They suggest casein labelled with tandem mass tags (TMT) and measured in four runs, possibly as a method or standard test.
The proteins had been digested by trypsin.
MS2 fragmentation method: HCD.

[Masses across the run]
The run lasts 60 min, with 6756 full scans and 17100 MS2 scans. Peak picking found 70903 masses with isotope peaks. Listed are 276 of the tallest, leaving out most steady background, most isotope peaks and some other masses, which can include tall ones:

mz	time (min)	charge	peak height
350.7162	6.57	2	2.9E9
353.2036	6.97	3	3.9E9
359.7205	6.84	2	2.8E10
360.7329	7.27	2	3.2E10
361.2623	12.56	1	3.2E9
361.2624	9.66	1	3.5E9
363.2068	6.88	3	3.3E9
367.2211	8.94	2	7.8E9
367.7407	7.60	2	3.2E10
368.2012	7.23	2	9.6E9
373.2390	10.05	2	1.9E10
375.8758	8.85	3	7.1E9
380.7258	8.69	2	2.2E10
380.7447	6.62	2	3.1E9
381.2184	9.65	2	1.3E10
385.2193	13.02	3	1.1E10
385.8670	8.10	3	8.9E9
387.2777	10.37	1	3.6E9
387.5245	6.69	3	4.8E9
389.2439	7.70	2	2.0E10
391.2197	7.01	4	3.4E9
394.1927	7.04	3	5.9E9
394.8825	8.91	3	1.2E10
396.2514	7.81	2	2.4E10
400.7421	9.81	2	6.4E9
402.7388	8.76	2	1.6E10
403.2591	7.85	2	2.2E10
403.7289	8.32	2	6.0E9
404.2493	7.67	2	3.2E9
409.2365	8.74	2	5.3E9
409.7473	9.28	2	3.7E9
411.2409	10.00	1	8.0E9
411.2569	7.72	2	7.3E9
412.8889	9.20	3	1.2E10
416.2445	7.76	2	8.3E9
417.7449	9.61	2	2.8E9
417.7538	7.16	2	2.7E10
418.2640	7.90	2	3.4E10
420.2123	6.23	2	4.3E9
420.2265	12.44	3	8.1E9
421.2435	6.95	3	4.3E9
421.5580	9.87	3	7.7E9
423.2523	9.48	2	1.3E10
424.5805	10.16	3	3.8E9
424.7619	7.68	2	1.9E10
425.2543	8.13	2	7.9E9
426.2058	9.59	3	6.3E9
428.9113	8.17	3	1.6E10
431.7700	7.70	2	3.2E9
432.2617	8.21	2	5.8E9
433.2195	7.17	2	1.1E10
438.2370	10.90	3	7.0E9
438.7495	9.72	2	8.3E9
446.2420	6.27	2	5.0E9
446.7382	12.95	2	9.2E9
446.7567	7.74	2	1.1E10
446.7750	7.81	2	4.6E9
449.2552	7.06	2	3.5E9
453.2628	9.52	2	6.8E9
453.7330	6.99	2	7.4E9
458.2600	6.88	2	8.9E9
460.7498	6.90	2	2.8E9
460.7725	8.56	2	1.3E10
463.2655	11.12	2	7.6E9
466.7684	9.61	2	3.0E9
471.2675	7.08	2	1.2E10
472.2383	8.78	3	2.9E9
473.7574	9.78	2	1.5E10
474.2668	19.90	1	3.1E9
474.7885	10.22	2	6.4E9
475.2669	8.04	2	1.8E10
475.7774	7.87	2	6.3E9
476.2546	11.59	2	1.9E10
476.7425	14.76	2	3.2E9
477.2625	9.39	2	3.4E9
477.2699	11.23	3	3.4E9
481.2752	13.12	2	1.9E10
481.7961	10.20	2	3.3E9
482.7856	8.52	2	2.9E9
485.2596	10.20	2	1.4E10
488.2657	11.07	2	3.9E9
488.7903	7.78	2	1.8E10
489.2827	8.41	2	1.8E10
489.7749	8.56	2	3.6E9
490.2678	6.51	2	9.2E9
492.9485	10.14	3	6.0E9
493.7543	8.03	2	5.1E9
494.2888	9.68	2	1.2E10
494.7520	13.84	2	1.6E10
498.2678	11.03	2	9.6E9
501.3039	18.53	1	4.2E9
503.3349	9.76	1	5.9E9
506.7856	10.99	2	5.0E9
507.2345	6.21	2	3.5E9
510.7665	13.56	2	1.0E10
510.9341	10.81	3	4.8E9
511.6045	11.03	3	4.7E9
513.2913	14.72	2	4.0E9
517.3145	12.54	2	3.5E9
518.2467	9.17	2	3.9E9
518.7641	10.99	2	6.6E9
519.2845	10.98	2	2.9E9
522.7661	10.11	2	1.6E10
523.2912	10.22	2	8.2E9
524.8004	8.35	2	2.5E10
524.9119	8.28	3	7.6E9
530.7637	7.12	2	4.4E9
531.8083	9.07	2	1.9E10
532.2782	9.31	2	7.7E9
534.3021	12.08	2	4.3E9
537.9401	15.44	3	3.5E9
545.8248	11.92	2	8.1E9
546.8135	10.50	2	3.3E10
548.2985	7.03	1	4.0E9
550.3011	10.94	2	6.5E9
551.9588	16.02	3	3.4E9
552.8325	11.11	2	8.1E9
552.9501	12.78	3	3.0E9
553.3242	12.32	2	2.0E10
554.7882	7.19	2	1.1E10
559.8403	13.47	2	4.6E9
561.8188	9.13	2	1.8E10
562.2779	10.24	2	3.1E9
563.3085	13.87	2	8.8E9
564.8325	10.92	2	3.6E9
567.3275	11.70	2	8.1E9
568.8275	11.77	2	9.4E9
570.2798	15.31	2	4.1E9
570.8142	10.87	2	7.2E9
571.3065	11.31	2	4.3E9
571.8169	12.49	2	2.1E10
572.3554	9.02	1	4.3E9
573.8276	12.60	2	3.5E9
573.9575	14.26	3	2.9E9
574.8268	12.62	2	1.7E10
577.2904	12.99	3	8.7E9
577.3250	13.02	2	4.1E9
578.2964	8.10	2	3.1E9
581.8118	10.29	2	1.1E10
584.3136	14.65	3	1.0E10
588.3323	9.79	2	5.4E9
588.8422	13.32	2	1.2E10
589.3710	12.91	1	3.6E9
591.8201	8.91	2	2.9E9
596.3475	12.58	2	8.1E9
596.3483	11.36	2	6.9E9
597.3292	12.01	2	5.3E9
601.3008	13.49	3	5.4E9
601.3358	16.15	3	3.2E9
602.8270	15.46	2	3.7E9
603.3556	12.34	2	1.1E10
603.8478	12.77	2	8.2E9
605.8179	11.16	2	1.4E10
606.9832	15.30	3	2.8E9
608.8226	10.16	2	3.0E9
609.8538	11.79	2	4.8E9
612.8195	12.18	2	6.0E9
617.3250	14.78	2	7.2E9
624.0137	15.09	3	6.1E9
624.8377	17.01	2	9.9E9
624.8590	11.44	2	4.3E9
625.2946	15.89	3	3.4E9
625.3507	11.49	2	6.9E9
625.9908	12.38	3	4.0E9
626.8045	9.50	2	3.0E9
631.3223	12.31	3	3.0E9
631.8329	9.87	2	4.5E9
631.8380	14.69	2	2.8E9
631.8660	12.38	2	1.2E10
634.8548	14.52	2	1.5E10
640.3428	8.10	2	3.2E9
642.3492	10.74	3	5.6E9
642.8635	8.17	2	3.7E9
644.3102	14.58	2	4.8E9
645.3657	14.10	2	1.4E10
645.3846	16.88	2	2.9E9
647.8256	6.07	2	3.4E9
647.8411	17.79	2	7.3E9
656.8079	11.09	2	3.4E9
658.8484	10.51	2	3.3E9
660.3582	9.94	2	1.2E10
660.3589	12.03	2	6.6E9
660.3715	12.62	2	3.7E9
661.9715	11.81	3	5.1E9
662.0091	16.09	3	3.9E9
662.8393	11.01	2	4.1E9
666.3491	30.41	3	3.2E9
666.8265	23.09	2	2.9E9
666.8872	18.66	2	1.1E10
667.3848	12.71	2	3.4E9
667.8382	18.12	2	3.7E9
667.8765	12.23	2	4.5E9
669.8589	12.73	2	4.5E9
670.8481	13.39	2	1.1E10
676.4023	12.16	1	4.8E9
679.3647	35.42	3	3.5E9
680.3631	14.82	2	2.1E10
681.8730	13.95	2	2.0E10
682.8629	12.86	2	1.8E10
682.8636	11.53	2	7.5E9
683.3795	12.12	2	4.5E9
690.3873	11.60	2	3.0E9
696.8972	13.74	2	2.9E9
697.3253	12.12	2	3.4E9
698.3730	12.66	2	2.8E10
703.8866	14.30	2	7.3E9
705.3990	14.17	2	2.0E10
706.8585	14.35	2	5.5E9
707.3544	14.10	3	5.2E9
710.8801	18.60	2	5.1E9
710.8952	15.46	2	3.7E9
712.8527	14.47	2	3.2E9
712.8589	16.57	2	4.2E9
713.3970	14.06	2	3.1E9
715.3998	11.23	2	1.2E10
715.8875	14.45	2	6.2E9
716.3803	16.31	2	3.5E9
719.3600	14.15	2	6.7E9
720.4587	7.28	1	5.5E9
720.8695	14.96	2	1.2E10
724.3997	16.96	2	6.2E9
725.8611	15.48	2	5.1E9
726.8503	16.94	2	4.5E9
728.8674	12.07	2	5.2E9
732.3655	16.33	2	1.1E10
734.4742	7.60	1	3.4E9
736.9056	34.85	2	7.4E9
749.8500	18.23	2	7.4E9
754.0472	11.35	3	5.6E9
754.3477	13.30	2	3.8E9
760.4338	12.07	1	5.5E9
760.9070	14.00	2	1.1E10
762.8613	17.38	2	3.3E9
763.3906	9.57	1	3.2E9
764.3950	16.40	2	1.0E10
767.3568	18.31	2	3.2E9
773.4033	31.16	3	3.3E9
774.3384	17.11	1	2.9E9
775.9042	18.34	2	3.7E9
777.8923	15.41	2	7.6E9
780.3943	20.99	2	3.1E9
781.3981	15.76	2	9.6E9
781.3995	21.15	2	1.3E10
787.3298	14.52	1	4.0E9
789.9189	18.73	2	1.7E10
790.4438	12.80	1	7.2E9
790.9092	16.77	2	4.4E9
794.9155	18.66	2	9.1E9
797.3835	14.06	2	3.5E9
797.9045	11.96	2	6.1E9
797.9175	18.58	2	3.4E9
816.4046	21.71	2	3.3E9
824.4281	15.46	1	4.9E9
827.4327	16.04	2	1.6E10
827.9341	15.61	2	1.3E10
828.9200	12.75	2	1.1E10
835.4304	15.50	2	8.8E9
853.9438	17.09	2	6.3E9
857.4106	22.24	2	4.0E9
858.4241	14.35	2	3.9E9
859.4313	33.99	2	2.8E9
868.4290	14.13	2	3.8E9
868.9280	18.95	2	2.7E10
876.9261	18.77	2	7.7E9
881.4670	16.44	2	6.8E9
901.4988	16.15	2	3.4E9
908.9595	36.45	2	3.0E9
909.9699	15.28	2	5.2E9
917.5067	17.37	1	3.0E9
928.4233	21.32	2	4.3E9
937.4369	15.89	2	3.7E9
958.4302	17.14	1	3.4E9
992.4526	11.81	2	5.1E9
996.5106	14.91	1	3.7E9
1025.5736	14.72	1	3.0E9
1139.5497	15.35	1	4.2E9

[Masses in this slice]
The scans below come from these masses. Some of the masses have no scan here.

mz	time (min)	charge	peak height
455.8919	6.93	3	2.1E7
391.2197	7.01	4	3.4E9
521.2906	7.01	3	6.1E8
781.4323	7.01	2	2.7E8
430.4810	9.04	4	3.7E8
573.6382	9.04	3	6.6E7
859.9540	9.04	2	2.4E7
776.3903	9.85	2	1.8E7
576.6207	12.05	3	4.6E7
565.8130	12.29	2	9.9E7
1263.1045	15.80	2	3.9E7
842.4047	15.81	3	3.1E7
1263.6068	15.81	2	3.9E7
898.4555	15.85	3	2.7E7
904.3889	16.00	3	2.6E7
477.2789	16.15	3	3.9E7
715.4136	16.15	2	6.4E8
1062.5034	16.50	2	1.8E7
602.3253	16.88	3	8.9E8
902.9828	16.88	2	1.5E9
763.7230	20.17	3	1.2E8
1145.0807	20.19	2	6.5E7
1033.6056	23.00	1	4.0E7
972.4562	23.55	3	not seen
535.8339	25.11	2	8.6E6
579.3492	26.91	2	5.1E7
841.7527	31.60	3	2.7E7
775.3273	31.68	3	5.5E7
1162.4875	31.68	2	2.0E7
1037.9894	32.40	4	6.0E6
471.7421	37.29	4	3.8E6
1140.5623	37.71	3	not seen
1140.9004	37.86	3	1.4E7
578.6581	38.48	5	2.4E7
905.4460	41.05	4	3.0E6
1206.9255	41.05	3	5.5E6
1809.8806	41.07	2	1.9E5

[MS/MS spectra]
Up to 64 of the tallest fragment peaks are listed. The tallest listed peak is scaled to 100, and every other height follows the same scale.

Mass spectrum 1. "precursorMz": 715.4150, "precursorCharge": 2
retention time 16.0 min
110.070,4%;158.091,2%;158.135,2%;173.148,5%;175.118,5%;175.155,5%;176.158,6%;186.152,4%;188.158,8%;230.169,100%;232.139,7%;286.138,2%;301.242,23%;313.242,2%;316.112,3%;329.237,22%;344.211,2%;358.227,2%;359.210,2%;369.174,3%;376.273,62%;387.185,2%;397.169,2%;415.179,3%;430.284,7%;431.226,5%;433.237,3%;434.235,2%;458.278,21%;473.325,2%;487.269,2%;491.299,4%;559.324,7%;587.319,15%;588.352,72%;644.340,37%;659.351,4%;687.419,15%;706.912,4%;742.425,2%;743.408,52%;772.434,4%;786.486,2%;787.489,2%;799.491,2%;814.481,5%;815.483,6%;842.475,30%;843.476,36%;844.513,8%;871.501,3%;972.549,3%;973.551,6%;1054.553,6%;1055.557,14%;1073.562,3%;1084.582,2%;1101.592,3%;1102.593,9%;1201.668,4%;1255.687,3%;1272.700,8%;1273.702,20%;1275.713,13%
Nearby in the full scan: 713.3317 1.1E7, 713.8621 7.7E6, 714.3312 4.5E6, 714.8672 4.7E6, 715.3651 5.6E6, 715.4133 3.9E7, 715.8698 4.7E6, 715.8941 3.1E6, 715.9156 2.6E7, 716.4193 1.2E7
Marked peaks:
230.169  cleaved tag
588.352  y3
376.273  y1
743.408  b5
644.340  b4
842.475  b6
301.242  a1
329.237  b1
458.278  b2
587.319  b3
687.419  y4
430.284  a2
559.324  a3
1054.553  b8
814.481  a6
491.299  y2
1101.592  y8
316.112  internal-EEG
415.179  internal-EEGV
972.549  y7
286.138  internal-EGV
344.211  y4^2
786.486  y5
Top hit: [TMT6plex]-VEEGVVPDK[TMT6plex] [99%]

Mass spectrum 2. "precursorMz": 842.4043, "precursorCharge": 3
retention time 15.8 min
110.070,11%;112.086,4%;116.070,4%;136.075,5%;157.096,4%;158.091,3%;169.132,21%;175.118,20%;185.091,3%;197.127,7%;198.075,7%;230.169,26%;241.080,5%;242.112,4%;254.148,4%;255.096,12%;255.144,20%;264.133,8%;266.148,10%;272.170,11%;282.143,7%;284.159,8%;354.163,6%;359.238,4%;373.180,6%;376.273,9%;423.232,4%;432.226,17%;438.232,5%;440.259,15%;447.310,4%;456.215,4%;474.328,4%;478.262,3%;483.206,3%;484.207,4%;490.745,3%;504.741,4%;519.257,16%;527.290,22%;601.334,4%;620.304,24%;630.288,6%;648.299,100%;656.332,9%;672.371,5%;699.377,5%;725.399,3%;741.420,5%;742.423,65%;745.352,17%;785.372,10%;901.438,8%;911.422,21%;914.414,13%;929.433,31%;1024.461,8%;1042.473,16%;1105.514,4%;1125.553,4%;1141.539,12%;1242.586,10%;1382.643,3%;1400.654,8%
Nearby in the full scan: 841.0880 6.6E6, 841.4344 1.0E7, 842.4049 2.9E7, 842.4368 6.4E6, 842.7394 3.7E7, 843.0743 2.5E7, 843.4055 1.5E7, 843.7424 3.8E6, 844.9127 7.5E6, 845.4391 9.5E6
Marked peaks:
648.299  b4
929.433  b7
230.169  cleaved tag
620.304  a4
527.290  y5
911.422  b7-18
169.132  internal-PV-28
255.144  y2-17
175.118  y1
432.226  b2
745.352  b5
1042.473  y9
519.257  b3
440.259  y4
914.414  y8
1141.539  y10
272.170  y2
266.148  internal-PAP
785.372  y7
1242.586  y11
656.332  y6
901.438  a7
284.159  internal-SPV
264.133  internal-PPS-18
1024.461  y9-18
1400.654  y13
282.143  internal-PPS
197.127  internal-PV
630.288  b4-18
1125.553  b9
423.232  y4-17
157.096  internal-PS-28
112.086  imm. R-17
478.262  internal-PPSPV
185.091  internal-PS
158.091  y1-17
1382.643  y13-18
Top hit: [TMT6plex]-SDSEPPSPVSATVQEEESPAPR [99%]

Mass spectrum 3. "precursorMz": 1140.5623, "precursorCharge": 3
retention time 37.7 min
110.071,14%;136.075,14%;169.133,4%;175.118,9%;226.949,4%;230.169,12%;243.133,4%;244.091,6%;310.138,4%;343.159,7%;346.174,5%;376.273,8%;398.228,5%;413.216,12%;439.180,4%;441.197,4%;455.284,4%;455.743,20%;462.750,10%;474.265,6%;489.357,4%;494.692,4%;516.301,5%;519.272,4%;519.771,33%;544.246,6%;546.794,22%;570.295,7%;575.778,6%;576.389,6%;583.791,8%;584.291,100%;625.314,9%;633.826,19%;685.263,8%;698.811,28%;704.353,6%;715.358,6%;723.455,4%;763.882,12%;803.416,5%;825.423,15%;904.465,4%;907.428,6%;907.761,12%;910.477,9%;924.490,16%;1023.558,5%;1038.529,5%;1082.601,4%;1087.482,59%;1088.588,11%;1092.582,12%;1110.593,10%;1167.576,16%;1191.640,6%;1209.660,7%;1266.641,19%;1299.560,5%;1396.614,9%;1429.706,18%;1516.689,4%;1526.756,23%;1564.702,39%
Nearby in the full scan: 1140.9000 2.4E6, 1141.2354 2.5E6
Marked peaks:
584.291  b8^2
1087.482  y9
1564.702  y14
519.771  b7^2
698.811  y12^2
633.826  b9^2
1266.641  b9
1429.706  b10
1167.576  b8
924.490  b6
825.423  b5
136.075  imm. Y
110.071  imm. H
230.169  cleaved tag
413.216  b5^2
462.750  b6^2
625.314  b9-17^2
1396.614  y12
175.118  y1
343.159  internal-EVN
715.358  b10^2
244.091  internal-NE
575.778  b8-17^2
544.246  y9^2
474.265  y4
1299.560  y11
1038.529  b7
310.138  internal-PPD
439.180  internal-PDPE
Top hit: [TMT6plex]-HLDTEVNEVYISLLPAPPDPEEEEEVAR [90%]

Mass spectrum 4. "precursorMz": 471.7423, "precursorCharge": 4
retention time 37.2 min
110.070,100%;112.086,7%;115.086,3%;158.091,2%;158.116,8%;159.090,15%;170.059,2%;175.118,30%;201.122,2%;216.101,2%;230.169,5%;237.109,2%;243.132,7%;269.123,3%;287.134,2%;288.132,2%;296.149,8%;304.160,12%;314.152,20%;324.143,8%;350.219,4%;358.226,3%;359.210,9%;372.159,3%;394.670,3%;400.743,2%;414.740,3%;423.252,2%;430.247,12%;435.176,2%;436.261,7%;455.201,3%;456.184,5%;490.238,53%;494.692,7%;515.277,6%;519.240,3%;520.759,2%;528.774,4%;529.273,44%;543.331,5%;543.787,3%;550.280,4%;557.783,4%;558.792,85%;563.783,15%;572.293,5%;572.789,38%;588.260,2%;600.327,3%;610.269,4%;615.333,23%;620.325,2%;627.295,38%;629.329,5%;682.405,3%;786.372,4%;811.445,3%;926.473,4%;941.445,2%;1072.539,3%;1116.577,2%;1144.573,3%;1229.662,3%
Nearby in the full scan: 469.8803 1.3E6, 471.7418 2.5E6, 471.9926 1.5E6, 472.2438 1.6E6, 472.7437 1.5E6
Marked peaks:
110.070  imm. H
490.238  y3
529.273  b7^2
627.295  y4
572.789  b8^2
175.118  y1
314.152  y4^2
563.783  b8-18^2
159.090  imm. W
304.160  y2
430.247  b2
359.210  b1
296.149  internal-HW-28
324.143  internal-HW
112.086  imm. R-17
629.329  b9^2
230.169  cleaved tag
543.331  b3
926.473  b6-17
350.219  b4^2
610.269  y4-17
414.740  b5^2
682.405  b4-17
1144.573  b8
811.445  b5-17
941.445  y7
620.325  b9-18^2
1116.577  a8
201.122  internal-SI
520.759  b7-17^2
287.134  y2-17
237.109  y3-17^2
158.091  y1-17
Top hit: [TMT6plex]-EAIREDNSIHWER [99%]

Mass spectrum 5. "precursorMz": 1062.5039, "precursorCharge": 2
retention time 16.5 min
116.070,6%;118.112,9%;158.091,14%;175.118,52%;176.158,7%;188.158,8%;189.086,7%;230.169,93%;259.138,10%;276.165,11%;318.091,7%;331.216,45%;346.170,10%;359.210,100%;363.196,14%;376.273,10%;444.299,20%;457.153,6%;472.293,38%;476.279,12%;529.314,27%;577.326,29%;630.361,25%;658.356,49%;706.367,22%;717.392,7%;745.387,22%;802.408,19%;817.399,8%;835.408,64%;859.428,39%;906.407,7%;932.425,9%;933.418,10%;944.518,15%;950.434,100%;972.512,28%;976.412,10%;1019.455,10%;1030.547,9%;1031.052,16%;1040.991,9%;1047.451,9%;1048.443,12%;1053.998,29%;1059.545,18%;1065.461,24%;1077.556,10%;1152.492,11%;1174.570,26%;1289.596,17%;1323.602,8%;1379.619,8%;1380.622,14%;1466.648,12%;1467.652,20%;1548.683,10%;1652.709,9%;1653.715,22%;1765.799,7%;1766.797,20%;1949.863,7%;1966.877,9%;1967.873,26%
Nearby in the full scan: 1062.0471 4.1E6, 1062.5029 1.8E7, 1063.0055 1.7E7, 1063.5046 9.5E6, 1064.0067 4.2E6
Marked peaks:
950.434  y8
359.210  b1
230.169  cleaved tag
835.408  y7
175.118  y1
658.356  b4
331.216  a1
859.428  b7
472.293  b2
577.326  y5
1053.998  prec-17^2
972.512  b8
529.314  b3
1174.570  b10
630.361  a4
1065.461  y9
745.387  b5
706.367  y6
1467.652  y14+i
444.299  a2
802.408  b6
1059.545  b9
1289.596  b11
944.518  a8
158.091  y1-17
363.196  y3
1380.622  y13+i
1466.648  y14
476.279  y4
1048.443  y9-17
1152.492  y10
276.165  y2
346.170  y3-17
259.138  y2-17
932.425  y8-18
1652.709  y16
1047.451  y9-18
817.399  y7-18
1379.619  y13
318.091  internal-SDD
717.392  a5
189.086  internal-ST
1765.799  y17
Top hit: [TMT6plex]-ELGESGGLSDDEETISTR [99%]

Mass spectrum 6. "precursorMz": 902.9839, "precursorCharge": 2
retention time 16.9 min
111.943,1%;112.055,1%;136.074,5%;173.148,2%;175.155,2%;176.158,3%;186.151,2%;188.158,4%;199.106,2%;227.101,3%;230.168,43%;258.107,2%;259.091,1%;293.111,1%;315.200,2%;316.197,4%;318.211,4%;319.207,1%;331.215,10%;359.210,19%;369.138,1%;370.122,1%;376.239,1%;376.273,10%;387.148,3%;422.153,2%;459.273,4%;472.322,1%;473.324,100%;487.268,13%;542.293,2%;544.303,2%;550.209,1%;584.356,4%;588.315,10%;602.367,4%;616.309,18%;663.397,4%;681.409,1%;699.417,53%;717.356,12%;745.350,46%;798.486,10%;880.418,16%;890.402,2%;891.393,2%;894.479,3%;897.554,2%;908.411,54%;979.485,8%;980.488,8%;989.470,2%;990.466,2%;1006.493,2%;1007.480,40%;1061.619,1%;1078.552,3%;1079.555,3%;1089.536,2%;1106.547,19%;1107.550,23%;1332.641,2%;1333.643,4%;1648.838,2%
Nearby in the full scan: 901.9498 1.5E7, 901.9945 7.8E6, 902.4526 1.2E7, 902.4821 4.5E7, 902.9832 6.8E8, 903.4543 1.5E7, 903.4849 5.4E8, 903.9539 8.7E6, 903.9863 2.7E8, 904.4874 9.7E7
Marked peaks:
473.324  y2
908.411  b5
699.417  y4
745.350  b4
230.168  cleaved tag
1007.480  b6
1107.550  b7+i
359.210  b1
1106.547  b7
616.309  b3
880.418  a5
487.268  b2
717.356  a4
798.486  y5
588.315  a3
331.215  a1
376.273  y1
980.488  a6+i
979.485  a6
136.074  imm. Y
602.367  y3
459.273  a2
584.356  y3-18
227.101  internal-PE
1079.555  a7+i
387.148  internal-QEE
1078.552  a7
990.466  b6-18+i
897.554  y6
258.107  internal-QE
891.393  b5-17
1332.641  b9
199.106  internal-PE-28
989.470  b6-18
890.402  b5-18
422.153  internal-EEY
681.409  y4-18
293.111  internal-EY
550.209  internal-QEEY
369.138  internal-QEE-18
259.091  internal-EE
Top hit: [TMT6plex]-EQEEYVVPEPK[TMT6plex] [99%]

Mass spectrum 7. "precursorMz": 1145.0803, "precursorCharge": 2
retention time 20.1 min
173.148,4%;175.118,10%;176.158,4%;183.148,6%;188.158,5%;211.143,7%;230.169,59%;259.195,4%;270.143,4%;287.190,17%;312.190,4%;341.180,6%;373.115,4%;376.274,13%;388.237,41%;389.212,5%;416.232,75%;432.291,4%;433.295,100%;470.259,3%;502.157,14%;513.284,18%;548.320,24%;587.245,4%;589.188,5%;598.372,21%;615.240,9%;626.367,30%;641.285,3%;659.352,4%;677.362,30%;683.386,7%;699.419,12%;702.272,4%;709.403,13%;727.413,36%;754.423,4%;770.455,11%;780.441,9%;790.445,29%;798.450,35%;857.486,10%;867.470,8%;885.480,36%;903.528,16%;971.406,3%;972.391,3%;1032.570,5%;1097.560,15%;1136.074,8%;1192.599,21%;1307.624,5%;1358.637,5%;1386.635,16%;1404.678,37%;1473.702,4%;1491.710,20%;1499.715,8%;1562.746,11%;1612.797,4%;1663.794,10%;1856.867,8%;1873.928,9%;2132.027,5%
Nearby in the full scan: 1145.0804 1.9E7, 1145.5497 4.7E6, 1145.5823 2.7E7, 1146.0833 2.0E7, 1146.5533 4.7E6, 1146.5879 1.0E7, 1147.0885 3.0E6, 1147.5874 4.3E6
Marked peaks:
433.295  y2
416.232  b2
230.169  cleaved tag
388.237  a2
1404.678  y10
885.480  b7
727.413  b5
798.450  b6
626.367  b4
677.362  y4
790.445  y5
548.320  y3
598.372  a4
1192.599  y8
1491.710  y11
513.284  b3
287.190  b1
1386.635  b11
903.528  y6
1097.560  b9
502.157  internal-PDC[Carbamidomethyl]E
376.274  y1
709.403  b5-18
699.419  a5
1562.746  y12
770.455  a6
857.486  a7
1663.794  y13
615.240  internal-PDC[Carbamidomethyl]EI
1873.928  y15
780.441  b6-18
1499.715  b12
867.470  b7-18
1136.074  prec-18^2
1856.867  b15
211.143  internal-PL
183.148  internal-PL-28
1032.570  y7
1358.637  a11
1307.624  y9
373.115  internal-PDC[Carbamidomethyl]
1612.797  b13
312.190  internal-PLT
659.352  y4-18
259.195  a1
1473.702  y11-18
470.259  internal-PLTAS
Top hit: [TMT6plex]-GEPLTASPDC[Carbamidomethyl]EIIEDGK[TMT6plex] [99%]

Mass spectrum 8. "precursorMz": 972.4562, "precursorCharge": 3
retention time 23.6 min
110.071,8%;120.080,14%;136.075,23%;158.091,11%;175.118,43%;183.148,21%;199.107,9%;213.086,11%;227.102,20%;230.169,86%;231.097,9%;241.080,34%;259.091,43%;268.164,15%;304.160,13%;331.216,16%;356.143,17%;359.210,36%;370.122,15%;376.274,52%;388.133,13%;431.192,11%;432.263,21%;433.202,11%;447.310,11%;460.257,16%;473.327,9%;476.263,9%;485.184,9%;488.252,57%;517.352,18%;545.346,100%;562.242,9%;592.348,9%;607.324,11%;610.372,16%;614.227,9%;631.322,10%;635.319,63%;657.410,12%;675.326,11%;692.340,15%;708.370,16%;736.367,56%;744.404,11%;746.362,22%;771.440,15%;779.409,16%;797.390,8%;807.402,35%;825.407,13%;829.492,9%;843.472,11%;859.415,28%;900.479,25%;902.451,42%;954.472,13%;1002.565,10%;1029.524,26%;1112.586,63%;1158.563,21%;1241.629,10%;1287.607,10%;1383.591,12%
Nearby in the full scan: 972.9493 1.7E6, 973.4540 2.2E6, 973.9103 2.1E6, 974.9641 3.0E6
Marked peaks:
545.346  b3
230.169  cleaved tag
1112.586  y10
175.118  y1
902.451  y8
1029.524  b7
900.479  b6
746.362  y6
1158.563  b8
432.263  b2
517.352  a3
356.143  internal-PEE
331.216  b1
771.440  b5
268.164  internal-PIG
370.122  internal-EEE-18
304.160  y2
388.133  internal-EEE
433.202  y3
158.091  y1-17
675.326  y5
1241.629  y11
1287.607  b9
485.184  internal-PEEE
614.227  internal-PEEEE
562.242  y4
Top hit: [TMT6plex]-TTIPEEEEEEEEEPIGVAIEEER [99%]

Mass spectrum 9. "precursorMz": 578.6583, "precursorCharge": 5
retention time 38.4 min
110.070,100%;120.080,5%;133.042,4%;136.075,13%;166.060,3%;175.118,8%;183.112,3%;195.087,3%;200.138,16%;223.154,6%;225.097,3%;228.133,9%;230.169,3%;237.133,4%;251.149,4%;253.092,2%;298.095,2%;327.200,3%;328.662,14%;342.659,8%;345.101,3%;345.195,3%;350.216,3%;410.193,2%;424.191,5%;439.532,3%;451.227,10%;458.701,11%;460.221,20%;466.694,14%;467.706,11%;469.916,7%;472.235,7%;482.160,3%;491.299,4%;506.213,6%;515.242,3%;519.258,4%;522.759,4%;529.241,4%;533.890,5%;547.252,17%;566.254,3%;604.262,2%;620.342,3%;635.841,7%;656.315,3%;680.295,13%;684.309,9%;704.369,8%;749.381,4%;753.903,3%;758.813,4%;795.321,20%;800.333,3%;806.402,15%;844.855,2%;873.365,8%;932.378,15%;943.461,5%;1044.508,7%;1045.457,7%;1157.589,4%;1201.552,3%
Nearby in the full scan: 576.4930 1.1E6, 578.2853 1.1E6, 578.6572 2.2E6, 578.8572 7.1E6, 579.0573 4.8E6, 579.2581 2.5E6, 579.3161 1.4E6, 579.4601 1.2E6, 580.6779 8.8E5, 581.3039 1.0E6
Marked peaks:
110.070  imm. H
460.221  b2
795.321  y6
547.252  b3
932.378  y7
466.694  y7^2
136.075  imm. Y
680.295  y5
458.701  b6-18^2
467.706  b6^2
451.227  y3
228.133  internal-AGV
684.309  b4
175.118  y1
342.659  b4^2
873.365  b14^2
1045.457  y8
223.154  internal-IH-28
506.213  b11^3
120.080  imm. F
424.191  b5^2
251.149  internal-IH
519.258  a3
133.042  imm. C(cam)
529.241  b3-18
758.813  b11^2
345.195  b1
515.242  b7-18^2
350.216  internal-VIH
195.087  internal-HG
1201.552  y10
230.169  cleaved tag
800.333  b12-18^2
566.254  y4
656.315  a4
482.160  internal-HDND
345.101  internal-DND
225.097  internal-SH
844.855  b13^2
298.095  internal-C[Carbamidomethyl]H
604.262  b8^2
253.092  internal-HD
Top hit: [TMT6plex]-DDSHYSLC[Carbamidomethyl]HGDTAGVIHDNDFER [99%]

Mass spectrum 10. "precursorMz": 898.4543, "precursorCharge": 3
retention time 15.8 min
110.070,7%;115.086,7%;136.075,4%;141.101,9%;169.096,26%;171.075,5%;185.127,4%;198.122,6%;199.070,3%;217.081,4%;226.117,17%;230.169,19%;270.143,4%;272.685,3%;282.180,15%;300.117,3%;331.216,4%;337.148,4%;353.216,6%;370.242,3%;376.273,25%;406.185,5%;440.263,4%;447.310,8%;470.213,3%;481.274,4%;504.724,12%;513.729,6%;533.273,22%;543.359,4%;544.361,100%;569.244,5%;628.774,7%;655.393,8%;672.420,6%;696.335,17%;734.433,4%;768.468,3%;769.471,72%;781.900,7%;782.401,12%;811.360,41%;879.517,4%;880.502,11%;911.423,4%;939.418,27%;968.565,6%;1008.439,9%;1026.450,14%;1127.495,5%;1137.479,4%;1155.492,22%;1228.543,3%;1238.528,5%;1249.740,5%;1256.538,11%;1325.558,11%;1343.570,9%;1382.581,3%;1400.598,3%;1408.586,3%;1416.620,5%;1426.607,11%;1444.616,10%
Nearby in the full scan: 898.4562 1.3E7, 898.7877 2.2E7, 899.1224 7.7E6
Marked peaks:
544.361  y3
769.471  y5
811.360  b5
939.418  b6
169.096  internal-PA
376.273  y1
533.273  b3
1155.492  b8
230.169  cleaved tag
226.117  internal-QP
696.335  b4
282.180  internal-PAL
1026.450  b7
1426.607  b11-18
1256.538  b9
880.502  y6-17
1325.558  b10-18
1444.616  b11
141.101  internal-PA-28
1343.570  b10
1008.439  b7-18
655.393  y4-17
447.310  y2
198.122  internal-QP-28
672.420  y4
353.216  internal-PALA
968.565  y7
1238.528  b9-18
1416.620  a11
1249.740  y10
1127.495  a8
481.274  internal-PALAQ
911.423  a6
185.127  internal-AL
136.075  imm. Y
1137.479  b8-18
217.081  internal-SE
270.143  internal-TPA
331.216  b1
272.685  y3^2
1228.543  a9
199.070  internal-SE-18
Top hit: [TMT6plex]-TSDYDQSETSTPALAQPQPAK[TMT6plex] [99%]

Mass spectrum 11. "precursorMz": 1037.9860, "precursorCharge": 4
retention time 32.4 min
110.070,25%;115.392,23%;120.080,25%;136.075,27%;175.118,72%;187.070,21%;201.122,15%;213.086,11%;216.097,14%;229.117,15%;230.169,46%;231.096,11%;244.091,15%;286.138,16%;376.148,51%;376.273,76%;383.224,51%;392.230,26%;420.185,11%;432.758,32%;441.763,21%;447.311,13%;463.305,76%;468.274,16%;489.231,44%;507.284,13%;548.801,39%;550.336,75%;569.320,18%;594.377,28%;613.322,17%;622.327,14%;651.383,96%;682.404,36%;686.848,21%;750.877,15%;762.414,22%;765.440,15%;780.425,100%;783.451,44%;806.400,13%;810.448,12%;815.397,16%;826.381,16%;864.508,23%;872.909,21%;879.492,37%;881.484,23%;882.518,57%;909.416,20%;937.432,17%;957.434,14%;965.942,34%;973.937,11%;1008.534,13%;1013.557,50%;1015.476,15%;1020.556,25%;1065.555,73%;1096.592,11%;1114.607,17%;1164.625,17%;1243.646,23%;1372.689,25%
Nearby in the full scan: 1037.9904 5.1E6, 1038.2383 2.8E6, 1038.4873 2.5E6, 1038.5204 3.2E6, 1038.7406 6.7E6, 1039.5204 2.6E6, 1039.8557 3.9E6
Marked peaks:
780.425  y5
651.383  y4
463.305  y2
376.273  y1
550.336  y3
1065.555  y8
882.518  b6
383.224  b5-18^2
1013.557  b7
230.169  cleaved tag
783.451  b5
548.801  b8-18^2
879.492  y6
682.404  b4
965.942  b15^2
432.758  b6-18^2
136.075  imm. Y
392.230  b5^2
110.070  imm. H
1372.689  b10
864.508  b6-18
1243.646  b9
762.414  y5-18
686.848  b10^2
872.909  b13^2
441.763  b6^2
187.070  internal-EG
569.320  b3
937.432  b14^2
1164.625  y9
613.322  b9-18^2
1114.607  b8
286.138  internal-EGV
468.274  b2
815.397  b12^2
1015.476  b16^2
229.117  internal-EV
765.440  b5-18
750.877  b11^2
201.122  internal-TV
622.327  b9^2
957.434  b15-17^2
1008.534  y7
507.284  b7^2
213.086  internal-TE-18
1096.592  b8-18
231.096  internal-TE
Top hit: [TMT6plex]-THTLTVMTEEQEDEGVYTC[Carbamidomethyl]IATN[Deamidated]EVGEVETSSK[TMT6plex] with an M+2 precursor [75%]; [TMT6plex]-THTLTVMTEEQEDEGVYTC[Carbamidomethyl]IATNEVGEVETSSK[TMT6plex] with an M+3 precursor [15%]

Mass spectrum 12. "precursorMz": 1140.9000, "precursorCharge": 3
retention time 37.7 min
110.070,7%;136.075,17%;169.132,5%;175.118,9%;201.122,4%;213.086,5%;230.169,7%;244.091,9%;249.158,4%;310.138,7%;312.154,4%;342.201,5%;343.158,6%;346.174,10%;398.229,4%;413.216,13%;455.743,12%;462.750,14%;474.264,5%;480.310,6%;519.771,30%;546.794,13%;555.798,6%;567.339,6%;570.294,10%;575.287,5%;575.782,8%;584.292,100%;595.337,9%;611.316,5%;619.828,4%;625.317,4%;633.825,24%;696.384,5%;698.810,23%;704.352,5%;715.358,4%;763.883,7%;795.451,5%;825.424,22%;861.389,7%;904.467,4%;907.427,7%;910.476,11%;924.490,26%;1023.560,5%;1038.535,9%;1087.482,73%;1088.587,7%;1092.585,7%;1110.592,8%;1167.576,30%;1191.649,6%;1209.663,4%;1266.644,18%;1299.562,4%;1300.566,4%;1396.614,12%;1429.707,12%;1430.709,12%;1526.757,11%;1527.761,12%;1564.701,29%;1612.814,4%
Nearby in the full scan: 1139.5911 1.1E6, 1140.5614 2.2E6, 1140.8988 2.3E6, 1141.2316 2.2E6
Marked peaks:
584.292  b8^2
1087.482  y9
1167.576  b8
519.771  b7^2
1564.701  y14
924.490  b6
633.825  b9^2
698.810  y12^2
825.424  b5
1266.644  b9
136.075  imm. Y
462.750  b6^2
413.216  b5^2
1396.614  y12
1430.709  b10+i
1429.707  b10
244.091  internal-NE
175.118  y1
1038.535  b7
595.337  b3
575.782  b8-17^2
310.138  internal-PPD
230.169  cleaved tag
110.070  imm. H
861.389  y7
343.158  internal-EVN
480.310  b2
567.339  a3
474.264  y4
575.287  b8-18^2
696.384  b4
213.086  internal-PD
1300.566  y11+i
1299.562  y11
715.358  b10^2
201.122  internal-IS
625.317  b9-17^2
Top hit: [TMT6plex]-HLDTEVNEVYISLLPAPPDPEEEEEVAR with an M+1 precursor [99%]

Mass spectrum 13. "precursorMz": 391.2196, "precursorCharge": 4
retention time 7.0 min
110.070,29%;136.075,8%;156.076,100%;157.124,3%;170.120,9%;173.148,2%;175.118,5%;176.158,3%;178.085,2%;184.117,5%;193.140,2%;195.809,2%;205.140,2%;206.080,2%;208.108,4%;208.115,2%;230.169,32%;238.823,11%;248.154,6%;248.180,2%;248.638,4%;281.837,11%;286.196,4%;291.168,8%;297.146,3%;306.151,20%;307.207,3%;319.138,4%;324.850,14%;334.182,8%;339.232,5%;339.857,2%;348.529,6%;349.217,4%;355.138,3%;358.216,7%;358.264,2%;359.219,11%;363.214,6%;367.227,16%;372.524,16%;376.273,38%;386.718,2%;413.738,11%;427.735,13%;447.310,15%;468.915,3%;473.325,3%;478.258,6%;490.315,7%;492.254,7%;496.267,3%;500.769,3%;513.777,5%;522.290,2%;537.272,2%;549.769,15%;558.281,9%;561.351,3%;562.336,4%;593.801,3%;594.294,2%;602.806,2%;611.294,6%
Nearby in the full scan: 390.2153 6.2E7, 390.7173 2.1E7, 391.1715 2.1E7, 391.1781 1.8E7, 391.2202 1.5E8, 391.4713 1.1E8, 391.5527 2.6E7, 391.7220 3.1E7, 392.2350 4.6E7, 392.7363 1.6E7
Marked peaks:
376.273  y1
230.169  cleaved tag
372.524  b7^3
549.769  b7-17^2
447.310  y2
427.735  b5-17^2
558.281  b7^2
334.182  b6^3
291.168  b5^3
492.254  b6-17^2
363.214  b4-17^2
248.154  b4^3
562.336  y3
500.769  b6^2
307.207  b3^2
593.801  b8^2
358.264  y1-18
386.718  prec-18^4
205.140  b3^3
Top hit: [TMT6plex]-ARREEEDAK[TMT6plex] [95%]

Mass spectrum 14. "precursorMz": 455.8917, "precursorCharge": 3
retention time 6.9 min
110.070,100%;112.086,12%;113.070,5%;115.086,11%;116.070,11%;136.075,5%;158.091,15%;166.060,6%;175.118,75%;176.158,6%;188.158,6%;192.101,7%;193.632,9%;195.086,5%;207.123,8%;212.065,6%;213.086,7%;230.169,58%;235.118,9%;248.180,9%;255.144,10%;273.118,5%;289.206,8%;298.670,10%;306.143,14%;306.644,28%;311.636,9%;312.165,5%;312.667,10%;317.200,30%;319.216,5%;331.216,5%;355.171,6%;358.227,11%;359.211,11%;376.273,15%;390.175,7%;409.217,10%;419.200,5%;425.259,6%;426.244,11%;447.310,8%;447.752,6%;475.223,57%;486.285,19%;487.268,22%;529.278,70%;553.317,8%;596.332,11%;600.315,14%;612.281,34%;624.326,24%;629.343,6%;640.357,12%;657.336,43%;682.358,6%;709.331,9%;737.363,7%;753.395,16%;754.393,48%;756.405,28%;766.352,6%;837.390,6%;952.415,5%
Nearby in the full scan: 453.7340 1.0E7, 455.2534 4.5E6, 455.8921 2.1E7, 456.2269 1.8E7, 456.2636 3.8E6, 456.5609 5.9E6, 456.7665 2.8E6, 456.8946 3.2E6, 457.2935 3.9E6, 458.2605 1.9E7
Marked peaks:
110.070  imm. H
175.118  y1
529.278  b3
230.169  cleaved tag
475.223  y4
754.393  b6
657.336  b5
612.281  y5
317.200  b1
306.644  y5^2
158.091  y1-17
600.315  b4
112.086  imm. R-17
235.118  internal-PH
709.331  y6
207.123  internal-PH-28
289.206  a1
213.086  internal-PD
766.352  y7
629.343  a5
837.390  y8
355.171  y6^2
195.086  internal-HG
419.200  y8^2
273.118  y2-17
952.415  y9
Top hit: [TMT6plex]-SPDAGPHGQDR [99%]

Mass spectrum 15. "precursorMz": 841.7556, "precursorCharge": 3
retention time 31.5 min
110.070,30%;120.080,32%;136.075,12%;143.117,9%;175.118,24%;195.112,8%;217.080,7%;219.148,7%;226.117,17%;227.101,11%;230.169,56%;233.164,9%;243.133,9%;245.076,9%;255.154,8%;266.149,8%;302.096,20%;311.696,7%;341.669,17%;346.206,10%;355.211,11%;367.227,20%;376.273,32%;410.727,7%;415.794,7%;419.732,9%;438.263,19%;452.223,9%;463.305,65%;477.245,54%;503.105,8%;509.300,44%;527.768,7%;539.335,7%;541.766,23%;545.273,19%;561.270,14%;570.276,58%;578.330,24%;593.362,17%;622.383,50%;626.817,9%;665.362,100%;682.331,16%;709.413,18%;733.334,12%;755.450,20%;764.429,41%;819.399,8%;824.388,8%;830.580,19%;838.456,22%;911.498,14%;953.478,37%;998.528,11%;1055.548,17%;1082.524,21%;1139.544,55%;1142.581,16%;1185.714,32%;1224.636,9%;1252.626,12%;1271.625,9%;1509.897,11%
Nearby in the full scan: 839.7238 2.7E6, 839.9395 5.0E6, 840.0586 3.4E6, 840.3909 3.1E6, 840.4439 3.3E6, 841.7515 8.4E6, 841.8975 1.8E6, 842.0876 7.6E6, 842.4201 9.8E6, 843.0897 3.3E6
Marked peaks:
665.362  y4
463.305  y2
570.276  b9^2
230.169  cleaved tag
1139.544  b9
477.245  b7^2
622.383  b4
509.300  b3
764.429  y5
953.478  b7
120.080  imm. F
376.273  y1
110.070  imm. H
578.330  y3
541.766  b8^2
838.456  b6
1082.524  b8
367.227  b1
302.096  internal-DEG
438.263  b2
709.413  b5
1055.548  y8
682.331  b11-18^2
1142.581  y9
561.270  b9-18^2
911.498  y6
1252.626  b10
998.528  y7
355.211  b5^2
346.206  b5-18^2
245.076  internal-ED
243.133  internal-LE
1224.636  a10
419.732  b6^2
626.817  b10^2
1271.625  y10
255.154  b3^2
311.696  b4^2
410.727  b6-18^2
217.080  internal-SE
Top hit: [TMT6plex]-HAALSEDEGLESGSFVSDSK[TMT6plex] [99%]

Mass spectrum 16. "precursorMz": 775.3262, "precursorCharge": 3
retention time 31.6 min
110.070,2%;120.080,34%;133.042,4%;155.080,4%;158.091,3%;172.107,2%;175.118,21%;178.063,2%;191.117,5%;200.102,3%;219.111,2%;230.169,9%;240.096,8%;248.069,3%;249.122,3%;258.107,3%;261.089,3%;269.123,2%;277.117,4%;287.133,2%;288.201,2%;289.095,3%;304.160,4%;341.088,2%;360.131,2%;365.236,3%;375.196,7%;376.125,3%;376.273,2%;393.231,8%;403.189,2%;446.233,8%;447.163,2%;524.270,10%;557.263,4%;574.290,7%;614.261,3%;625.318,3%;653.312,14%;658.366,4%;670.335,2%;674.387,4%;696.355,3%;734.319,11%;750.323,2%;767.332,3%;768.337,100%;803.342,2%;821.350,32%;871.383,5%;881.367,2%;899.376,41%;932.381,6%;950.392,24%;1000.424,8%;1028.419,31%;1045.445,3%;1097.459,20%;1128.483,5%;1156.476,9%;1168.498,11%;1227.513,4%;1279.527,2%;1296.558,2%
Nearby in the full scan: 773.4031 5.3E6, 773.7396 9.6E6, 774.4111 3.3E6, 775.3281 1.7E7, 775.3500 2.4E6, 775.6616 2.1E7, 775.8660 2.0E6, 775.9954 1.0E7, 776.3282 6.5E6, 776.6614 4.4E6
Marked peaks:
768.337  b4
899.376  b5
120.080  imm. F
821.350  y7
1028.419  b6
950.392  y8
175.118  y1
1097.459  y9
653.312  b3
1168.498  y10
734.319  y6
524.270  b2
230.169  cleaved tag
1156.476  b7
1000.424  a6
446.233  y4
393.231  b1
240.096  internal-EQ-18
574.290  y5
375.196  y3
932.381  y8-18
871.383  a5
1128.483  a7
191.117  internal-AF-28
133.042  imm. C(cam)
304.160  y2
1227.513  b8
557.263  y5-17
277.117  internal-FE
258.107  internal-EQ
289.095  internal-C[Carbamidomethyl]Q
261.089  internal-ME
249.122  internal-FE-28
625.318  a3
248.069  internal-SC[Carbamidomethyl]
200.102  internal-QA
365.236  a1
158.091  y1-17
376.125  internal-SC[Carbamidomethyl]Q
750.323  b4-18
172.107  internal-QA-28
360.131  internal-C[Carbamidomethyl]QA
219.111  internal-AF
447.163  internal-SC[Carbamidomethyl]QA
1296.558  y11
287.133  y2-17
1279.527  y11-17
881.367  b5-18
803.342  y7-18
Top hit: [TMT6plex]-YMEDMEQAFESC[Carbamidomethyl]QAAER [99%]

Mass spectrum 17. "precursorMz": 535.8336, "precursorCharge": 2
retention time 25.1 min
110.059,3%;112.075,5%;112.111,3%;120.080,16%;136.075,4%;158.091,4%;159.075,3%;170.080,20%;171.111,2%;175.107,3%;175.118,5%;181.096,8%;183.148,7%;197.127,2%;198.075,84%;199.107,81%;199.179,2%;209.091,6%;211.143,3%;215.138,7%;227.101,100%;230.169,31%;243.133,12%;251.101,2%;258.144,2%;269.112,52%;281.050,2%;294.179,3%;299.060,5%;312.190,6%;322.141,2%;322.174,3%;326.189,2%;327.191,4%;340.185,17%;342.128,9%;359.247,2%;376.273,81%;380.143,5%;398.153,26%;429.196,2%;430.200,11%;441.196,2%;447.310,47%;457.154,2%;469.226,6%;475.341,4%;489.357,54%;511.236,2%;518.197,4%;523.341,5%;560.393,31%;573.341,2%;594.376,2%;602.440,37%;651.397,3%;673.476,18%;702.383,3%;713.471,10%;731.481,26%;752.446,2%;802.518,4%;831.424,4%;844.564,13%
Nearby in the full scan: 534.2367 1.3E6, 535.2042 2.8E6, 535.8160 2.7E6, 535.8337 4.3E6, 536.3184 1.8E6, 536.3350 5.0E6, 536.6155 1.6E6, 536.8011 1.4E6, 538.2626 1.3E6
Marked peaks:
227.101  b2
199.107  a2
376.273  y1
489.357  y2
602.440  y3
230.169  cleaved tag
731.481  y4
340.185  b3
844.564  y5
243.133  internal-IE
713.471  y4-18
215.138  internal-IE-28
312.190  a3
209.091  b2-18
469.226  b4
112.075  a1
322.174  b3-18
359.247  y1-17
Top hit: [Acetyl]-PSIELLK[TMT6plex] [75%]; other [25%]

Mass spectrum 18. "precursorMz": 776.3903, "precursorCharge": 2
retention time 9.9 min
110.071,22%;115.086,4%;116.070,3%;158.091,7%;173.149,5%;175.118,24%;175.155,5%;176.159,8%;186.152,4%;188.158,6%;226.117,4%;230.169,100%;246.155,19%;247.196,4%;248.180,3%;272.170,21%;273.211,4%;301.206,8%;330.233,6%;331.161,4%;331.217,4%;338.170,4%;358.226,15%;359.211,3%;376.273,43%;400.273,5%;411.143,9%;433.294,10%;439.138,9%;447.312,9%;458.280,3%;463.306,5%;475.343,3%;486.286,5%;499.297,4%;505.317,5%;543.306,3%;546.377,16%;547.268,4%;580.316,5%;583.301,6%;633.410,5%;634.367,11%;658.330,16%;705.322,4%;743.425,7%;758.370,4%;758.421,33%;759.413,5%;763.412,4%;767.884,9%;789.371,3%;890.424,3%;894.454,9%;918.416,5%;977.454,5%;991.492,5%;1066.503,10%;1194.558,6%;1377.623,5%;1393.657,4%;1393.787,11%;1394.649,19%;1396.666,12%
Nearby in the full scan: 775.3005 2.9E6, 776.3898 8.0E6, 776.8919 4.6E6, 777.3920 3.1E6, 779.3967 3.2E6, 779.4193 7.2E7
Marked peaks:
230.169  cleaved tag
376.273  y1
658.330  b4
358.226  b1
634.367  y4
433.294  y2
1066.503  y8
894.454  y6
767.884  prec-17^2
330.233  a1
1194.558  y9
918.416  b6
486.286  b2
763.412  y5
789.371  b5
890.424  a6
543.306  b3
Top hit: [TMT6plex]-QQGDMESNGK[TMT6plex] [99%]

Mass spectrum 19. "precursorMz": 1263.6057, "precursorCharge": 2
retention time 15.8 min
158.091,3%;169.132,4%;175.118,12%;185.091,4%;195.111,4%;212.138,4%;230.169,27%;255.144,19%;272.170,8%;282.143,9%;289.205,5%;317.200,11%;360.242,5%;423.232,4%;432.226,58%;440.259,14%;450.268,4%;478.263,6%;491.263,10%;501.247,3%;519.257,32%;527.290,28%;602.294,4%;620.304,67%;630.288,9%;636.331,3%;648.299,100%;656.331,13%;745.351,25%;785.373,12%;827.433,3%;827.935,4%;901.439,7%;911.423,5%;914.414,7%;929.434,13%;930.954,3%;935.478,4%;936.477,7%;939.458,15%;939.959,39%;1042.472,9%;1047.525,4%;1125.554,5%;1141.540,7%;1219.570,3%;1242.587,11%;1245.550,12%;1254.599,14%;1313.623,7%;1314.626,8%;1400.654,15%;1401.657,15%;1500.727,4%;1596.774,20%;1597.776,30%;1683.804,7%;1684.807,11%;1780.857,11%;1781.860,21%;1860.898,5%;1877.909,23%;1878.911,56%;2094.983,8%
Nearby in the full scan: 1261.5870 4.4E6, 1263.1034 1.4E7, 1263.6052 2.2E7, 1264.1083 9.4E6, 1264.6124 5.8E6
Marked peaks:
648.299  b4
620.304  a4
432.226  b2
1878.911  y18+i
939.959  y18^2+i
519.257  b3
1597.776  y15+i
527.290  y5
230.169  cleaved tag
745.351  b5
1877.909  y18
1781.860  y17+i
1596.774  y15
255.144  y2-17
939.458  y18^2
1401.657  y13+i
1400.654  y13
1254.599  prec-17^2
440.259  y4
929.434  b7
656.331  y6
175.118  y1
785.373  y7
1780.857  y17
317.200  b1
1684.807  y16+i
1242.587  y11
491.263  a3
282.143  internal-PPS
630.288  b4-18
1042.472  y9
272.170  y2
1314.626  y12+i
1313.623  y12
1141.540  y10
901.439  a7
1683.804  y16
914.414  y8
478.263  internal-PPSPV
289.205  a1
1860.898  y18-17
911.423  b7-18
1125.554  b9
185.091  internal-PS
423.232  y4-17
195.111  internal-PP
501.247  b3-18
930.954  y18-17^2
158.091  y1-17
Top hit: [TMT6plex]-SDSEPPSPVSATVQEEESPAPR with an M+1 precursor [99%]

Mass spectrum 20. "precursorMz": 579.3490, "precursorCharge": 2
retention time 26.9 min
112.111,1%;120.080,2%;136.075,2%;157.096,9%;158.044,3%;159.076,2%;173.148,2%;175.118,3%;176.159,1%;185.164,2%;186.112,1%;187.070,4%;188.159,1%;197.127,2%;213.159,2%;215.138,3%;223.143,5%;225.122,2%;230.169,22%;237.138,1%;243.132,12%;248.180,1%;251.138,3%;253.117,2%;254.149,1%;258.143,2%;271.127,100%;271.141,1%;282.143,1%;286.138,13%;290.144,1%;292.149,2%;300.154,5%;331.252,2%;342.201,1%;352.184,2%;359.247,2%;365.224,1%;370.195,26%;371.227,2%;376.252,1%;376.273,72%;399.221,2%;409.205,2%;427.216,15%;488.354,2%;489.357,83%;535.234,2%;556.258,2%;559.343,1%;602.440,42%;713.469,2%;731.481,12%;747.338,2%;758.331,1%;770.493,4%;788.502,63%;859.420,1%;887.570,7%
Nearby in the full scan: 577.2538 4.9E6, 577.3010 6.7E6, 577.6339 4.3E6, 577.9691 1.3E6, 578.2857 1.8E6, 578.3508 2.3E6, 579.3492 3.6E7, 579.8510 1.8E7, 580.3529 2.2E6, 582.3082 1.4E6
Marked peaks:
271.127  b2
489.357  y2
376.273  y1
788.502  y5
602.440  y3
370.195  b3
230.169  cleaved tag
427.216  b4
286.138  internal-VGE
243.132  a2
731.481  y4
157.096  internal-VG
887.570  y6
300.154  internal-GEI
187.070  internal-GE
770.493  y5-18
158.044  b1
185.164  internal-LV-28
713.469  y4-18
352.184  b3-18
359.247  y1-17
159.076  internal-GE-28
399.221  a4
409.205  b4-18
253.117  b2-18
556.258  b5
213.159  internal-LV
282.143  internal-GEI-18
342.201  a3
Top hit: [Acetyl]-DLVGEILK[TMT6plex] [70%]; other [30%]

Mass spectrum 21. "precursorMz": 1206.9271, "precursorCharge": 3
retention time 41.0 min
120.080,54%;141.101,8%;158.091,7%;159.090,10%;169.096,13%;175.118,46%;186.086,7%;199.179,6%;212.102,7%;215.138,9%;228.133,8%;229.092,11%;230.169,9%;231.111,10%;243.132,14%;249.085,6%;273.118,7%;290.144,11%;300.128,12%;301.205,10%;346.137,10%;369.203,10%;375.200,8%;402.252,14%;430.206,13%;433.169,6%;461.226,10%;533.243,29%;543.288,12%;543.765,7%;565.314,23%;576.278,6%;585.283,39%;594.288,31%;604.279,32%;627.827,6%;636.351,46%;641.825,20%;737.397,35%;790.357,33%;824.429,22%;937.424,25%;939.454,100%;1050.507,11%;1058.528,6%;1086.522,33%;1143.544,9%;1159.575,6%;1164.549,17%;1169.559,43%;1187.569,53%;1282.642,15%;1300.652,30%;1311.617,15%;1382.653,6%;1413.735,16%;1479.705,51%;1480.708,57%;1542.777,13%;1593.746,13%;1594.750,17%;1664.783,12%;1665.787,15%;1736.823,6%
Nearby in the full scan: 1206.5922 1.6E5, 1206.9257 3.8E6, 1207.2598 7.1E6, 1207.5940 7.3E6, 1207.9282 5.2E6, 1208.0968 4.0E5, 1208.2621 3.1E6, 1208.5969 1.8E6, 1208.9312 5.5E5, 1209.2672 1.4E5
Marked peaks:
939.454  b7
1480.708  y12+i
120.080  imm. F
1187.569  b9
1479.705  y12
636.351  b4
175.118  y1
1169.559  b9-18
737.397  b5
790.357  y6
1086.522  b8
604.279  y5
1300.652  b10
533.243  y4
937.424  y7
565.314  b3
824.429  b6
1594.750  y13+i
1164.549  y9
1413.735  b11
1311.617  y10
1282.642  b10-18
1665.787  y14+i
243.132  internal-LE
402.252  b2
1542.777  b12
430.206  internal-NPAF
1593.746  y13
169.096  internal-PA
1664.783  y14
543.288  internal-PAFNL
300.128  internal-NNA
1050.507  y8
229.092  internal-NN
290.144  y2
301.205  b1
159.090  imm. W
230.169  cleaved tag
215.138  internal-TL
141.101  internal-PA-28
228.133  internal-LN
375.200  internal-FNL
212.102  internal-NP
158.091  y1-17
273.118  y2-17
186.086  internal-NA
1058.528  a8
1159.575  a9
1382.653  y11
Top hit: [TMT6plex]-ATYATSDFTLLELNNAANPAFNLFWAGWDR [99%]

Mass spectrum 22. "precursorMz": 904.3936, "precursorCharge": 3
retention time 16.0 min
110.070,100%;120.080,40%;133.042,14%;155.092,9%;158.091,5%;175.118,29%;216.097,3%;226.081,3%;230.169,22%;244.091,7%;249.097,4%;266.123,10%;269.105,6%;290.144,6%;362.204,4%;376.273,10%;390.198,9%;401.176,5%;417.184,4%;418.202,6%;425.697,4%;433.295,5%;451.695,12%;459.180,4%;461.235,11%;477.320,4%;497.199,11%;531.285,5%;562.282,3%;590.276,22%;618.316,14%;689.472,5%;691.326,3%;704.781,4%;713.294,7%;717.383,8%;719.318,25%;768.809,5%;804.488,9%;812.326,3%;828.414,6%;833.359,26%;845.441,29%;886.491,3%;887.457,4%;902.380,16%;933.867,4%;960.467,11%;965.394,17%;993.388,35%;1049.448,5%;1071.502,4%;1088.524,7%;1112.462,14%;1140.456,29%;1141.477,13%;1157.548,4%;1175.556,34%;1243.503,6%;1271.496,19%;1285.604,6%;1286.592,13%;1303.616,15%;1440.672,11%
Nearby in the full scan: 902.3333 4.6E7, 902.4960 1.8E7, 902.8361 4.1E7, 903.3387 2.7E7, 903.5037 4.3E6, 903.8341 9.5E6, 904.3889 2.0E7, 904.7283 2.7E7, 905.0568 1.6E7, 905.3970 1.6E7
Marked peaks:
110.070  imm. H
120.080  imm. F
993.388  b6
1175.556  y10
175.118  y1
1140.456  b7
845.441  y7
833.359  b5
719.318  b4
230.169  cleaved tag
590.276  b3
1271.496  b8
965.394  a6
1303.616  y11
133.042  imm. C(cam)
618.316  y5
1112.462  a7
1286.592  y11-17
461.235  b2
1440.672  y12
960.467  y8
266.123  internal-HQ
390.198  b1
717.383  y6
244.091  internal-EN
1088.524  y9
269.105  internal-MH
1285.604  y11-18
828.414  y7-17
1243.503  a8
418.202  y3
401.176  y3-17
158.091  y1-17
531.285  y4
768.809  b10^2
704.781  b9^2
1071.502  y9-17
933.867  b13^2
362.204  a1
459.180  internal-QSQD
1157.548  y10-18
562.282  a3
226.081  internal-EN-18
812.326  b11^2
691.326  a4
216.097  internal-QS
Top hit: [TMT6plex]-C[Carbamidomethyl]AEENC[Carbamidomethyl]FMHQSQDQVSLNER [99%]

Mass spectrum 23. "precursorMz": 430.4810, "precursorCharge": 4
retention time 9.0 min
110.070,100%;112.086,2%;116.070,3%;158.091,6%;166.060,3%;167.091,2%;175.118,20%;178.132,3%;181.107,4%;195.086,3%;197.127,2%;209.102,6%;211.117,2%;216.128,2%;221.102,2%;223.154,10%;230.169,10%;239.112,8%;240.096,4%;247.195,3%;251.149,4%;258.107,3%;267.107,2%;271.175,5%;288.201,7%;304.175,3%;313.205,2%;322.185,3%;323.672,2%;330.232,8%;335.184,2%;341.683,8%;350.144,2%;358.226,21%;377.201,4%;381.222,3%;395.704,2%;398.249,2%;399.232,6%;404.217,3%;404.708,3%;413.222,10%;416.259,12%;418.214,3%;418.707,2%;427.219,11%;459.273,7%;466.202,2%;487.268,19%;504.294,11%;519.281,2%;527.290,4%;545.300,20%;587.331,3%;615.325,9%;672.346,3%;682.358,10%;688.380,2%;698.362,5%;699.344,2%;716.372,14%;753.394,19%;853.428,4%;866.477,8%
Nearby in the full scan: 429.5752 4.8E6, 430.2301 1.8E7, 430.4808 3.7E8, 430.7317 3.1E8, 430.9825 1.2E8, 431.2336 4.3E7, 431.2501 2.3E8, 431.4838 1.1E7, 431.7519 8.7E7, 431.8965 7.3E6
Marked peaks:
110.070  imm. H
358.226  b1
545.300  y4
175.118  y1
753.394  y6
487.268  b2
716.372  b4
416.259  y3
427.219  b5^2
230.169  cleaved tag
223.154  internal-HI-28
682.358  y5
615.325  b3
866.477  y7
239.112  internal-TH
341.683  y5^2
330.232  a1
288.201  y2
459.273  a2
158.091  y1-17
399.232  y3-17
209.102  internal-AH
698.362  b4-18
271.175  y2-17
527.290  y4-18
377.201  y6^2
240.096  internal-EQ-18
853.428  b5
181.107  internal-AH-28
251.149  internal-HI
587.331  a3
258.107  internal-EQ
418.214  b5-18^2
322.185  internal-HIA
672.346  y11-18^2
112.086  imm. R-17
221.102  internal-TH-18
211.117  internal-TH-28
267.107  internal-HE
699.344  b4-17
418.707  b5-17^2
519.281  b7^2
335.184  y8^3
398.249  y3-18
688.380  a4
466.202  internal-AHEQ
Top hit: [TMT6plex]-QEQTHIAHEQIR [99%]

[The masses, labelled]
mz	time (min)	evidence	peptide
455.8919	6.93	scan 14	[TMT6plex]-SPDAGPHGQDR
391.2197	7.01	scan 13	[TMT6plex]-ARREEEDAK[TMT6plex]
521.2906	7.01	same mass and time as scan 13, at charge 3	[TMT6plex]-ARREEEDAK[TMT6plex]
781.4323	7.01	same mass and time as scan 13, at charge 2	[TMT6plex]-ARREEEDAK[TMT6plex]
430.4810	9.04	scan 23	[TMT6plex]-QEQTHIAHEQIR
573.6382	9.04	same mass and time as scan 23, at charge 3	[TMT6plex]-QEQTHIAHEQIR
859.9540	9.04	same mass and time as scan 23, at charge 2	[TMT6plex]-QEQTHIAHEQIR
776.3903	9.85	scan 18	[TMT6plex]-QQGDMESNGK[TMT6plex]
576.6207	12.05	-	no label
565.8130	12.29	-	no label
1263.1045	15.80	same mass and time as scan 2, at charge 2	[TMT6plex]-SDSEPPSPVSATVQEEESPAPR
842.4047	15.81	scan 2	[TMT6plex]-SDSEPPSPVSATVQEEESPAPR
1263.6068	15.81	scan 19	[TMT6plex]-SDSEPPSPVSATVQEEESPAPR with an M+1 precursor
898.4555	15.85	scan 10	[TMT6plex]-TSDYDQSETSTPALAQPQPAK[TMT6plex]
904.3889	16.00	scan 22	[TMT6plex]-C[Carbamidomethyl]AEENC[Carbamidomethyl]FMHQSQDQVSLNER
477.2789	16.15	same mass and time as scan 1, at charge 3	[TMT6plex]-VEEGVVPDK[TMT6plex]
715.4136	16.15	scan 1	[TMT6plex]-VEEGVVPDK[TMT6plex]
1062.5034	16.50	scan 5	[TMT6plex]-ELGESGGLSDDEETISTR
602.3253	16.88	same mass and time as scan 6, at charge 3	[TMT6plex]-EQEEYVVPEPK[TMT6plex]
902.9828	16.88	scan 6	[TMT6plex]-EQEEYVVPEPK[TMT6plex]
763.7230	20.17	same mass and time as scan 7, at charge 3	[TMT6plex]-GEPLTASPDC[Carbamidomethyl]EIIEDGK[TMT6plex]
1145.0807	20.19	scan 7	[TMT6plex]-GEPLTASPDC[Carbamidomethyl]EIIEDGK[TMT6plex]
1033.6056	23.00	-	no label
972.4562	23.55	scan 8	[TMT6plex]-TTIPEEEEEEEEEPIGVAIEEER
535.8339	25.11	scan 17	[Acetyl]-PSIELLK[TMT6plex] (uncertain)
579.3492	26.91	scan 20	[Acetyl]-DLVGEILK[TMT6plex] (uncertain)
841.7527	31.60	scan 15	[TMT6plex]-HAALSEDEGLESGSFVSDSK[TMT6plex]
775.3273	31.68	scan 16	[TMT6plex]-YMEDMEQAFESC[Carbamidomethyl]QAAER
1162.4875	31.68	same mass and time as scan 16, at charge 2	[TMT6plex]-YMEDMEQAFESC[Carbamidomethyl]QAAER
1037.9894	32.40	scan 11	[TMT6plex]-THTLTVMTEEQEDEGVYTC[Carbamidomethyl]IATN[Deamidated]EVGEVETSSK[TMT6plex] with an M+2 precursor (uncertain)
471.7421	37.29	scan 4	[TMT6plex]-EAIREDNSIHWER
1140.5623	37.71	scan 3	[TMT6plex]-HLDTEVNEVYISLLPAPPDPEEEEEVAR
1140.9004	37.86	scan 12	[TMT6plex]-HLDTEVNEVYISLLPAPPDPEEEEEVAR with an M+1 precursor
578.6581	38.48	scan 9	[TMT6plex]-DDSHYSLC[Carbamidomethyl]HGDTAGVIHDNDFER
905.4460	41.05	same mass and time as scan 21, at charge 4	[TMT6plex]-ATYATSDFTLLELNNAANPAFNLFWAGWDR
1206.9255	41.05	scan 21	[TMT6plex]-ATYATSDFTLLELNNAANPAFNLFWAGWDR
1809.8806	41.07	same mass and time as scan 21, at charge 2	[TMT6plex]-ATYATSDFTLLELNNAANPAFNLFWAGWDR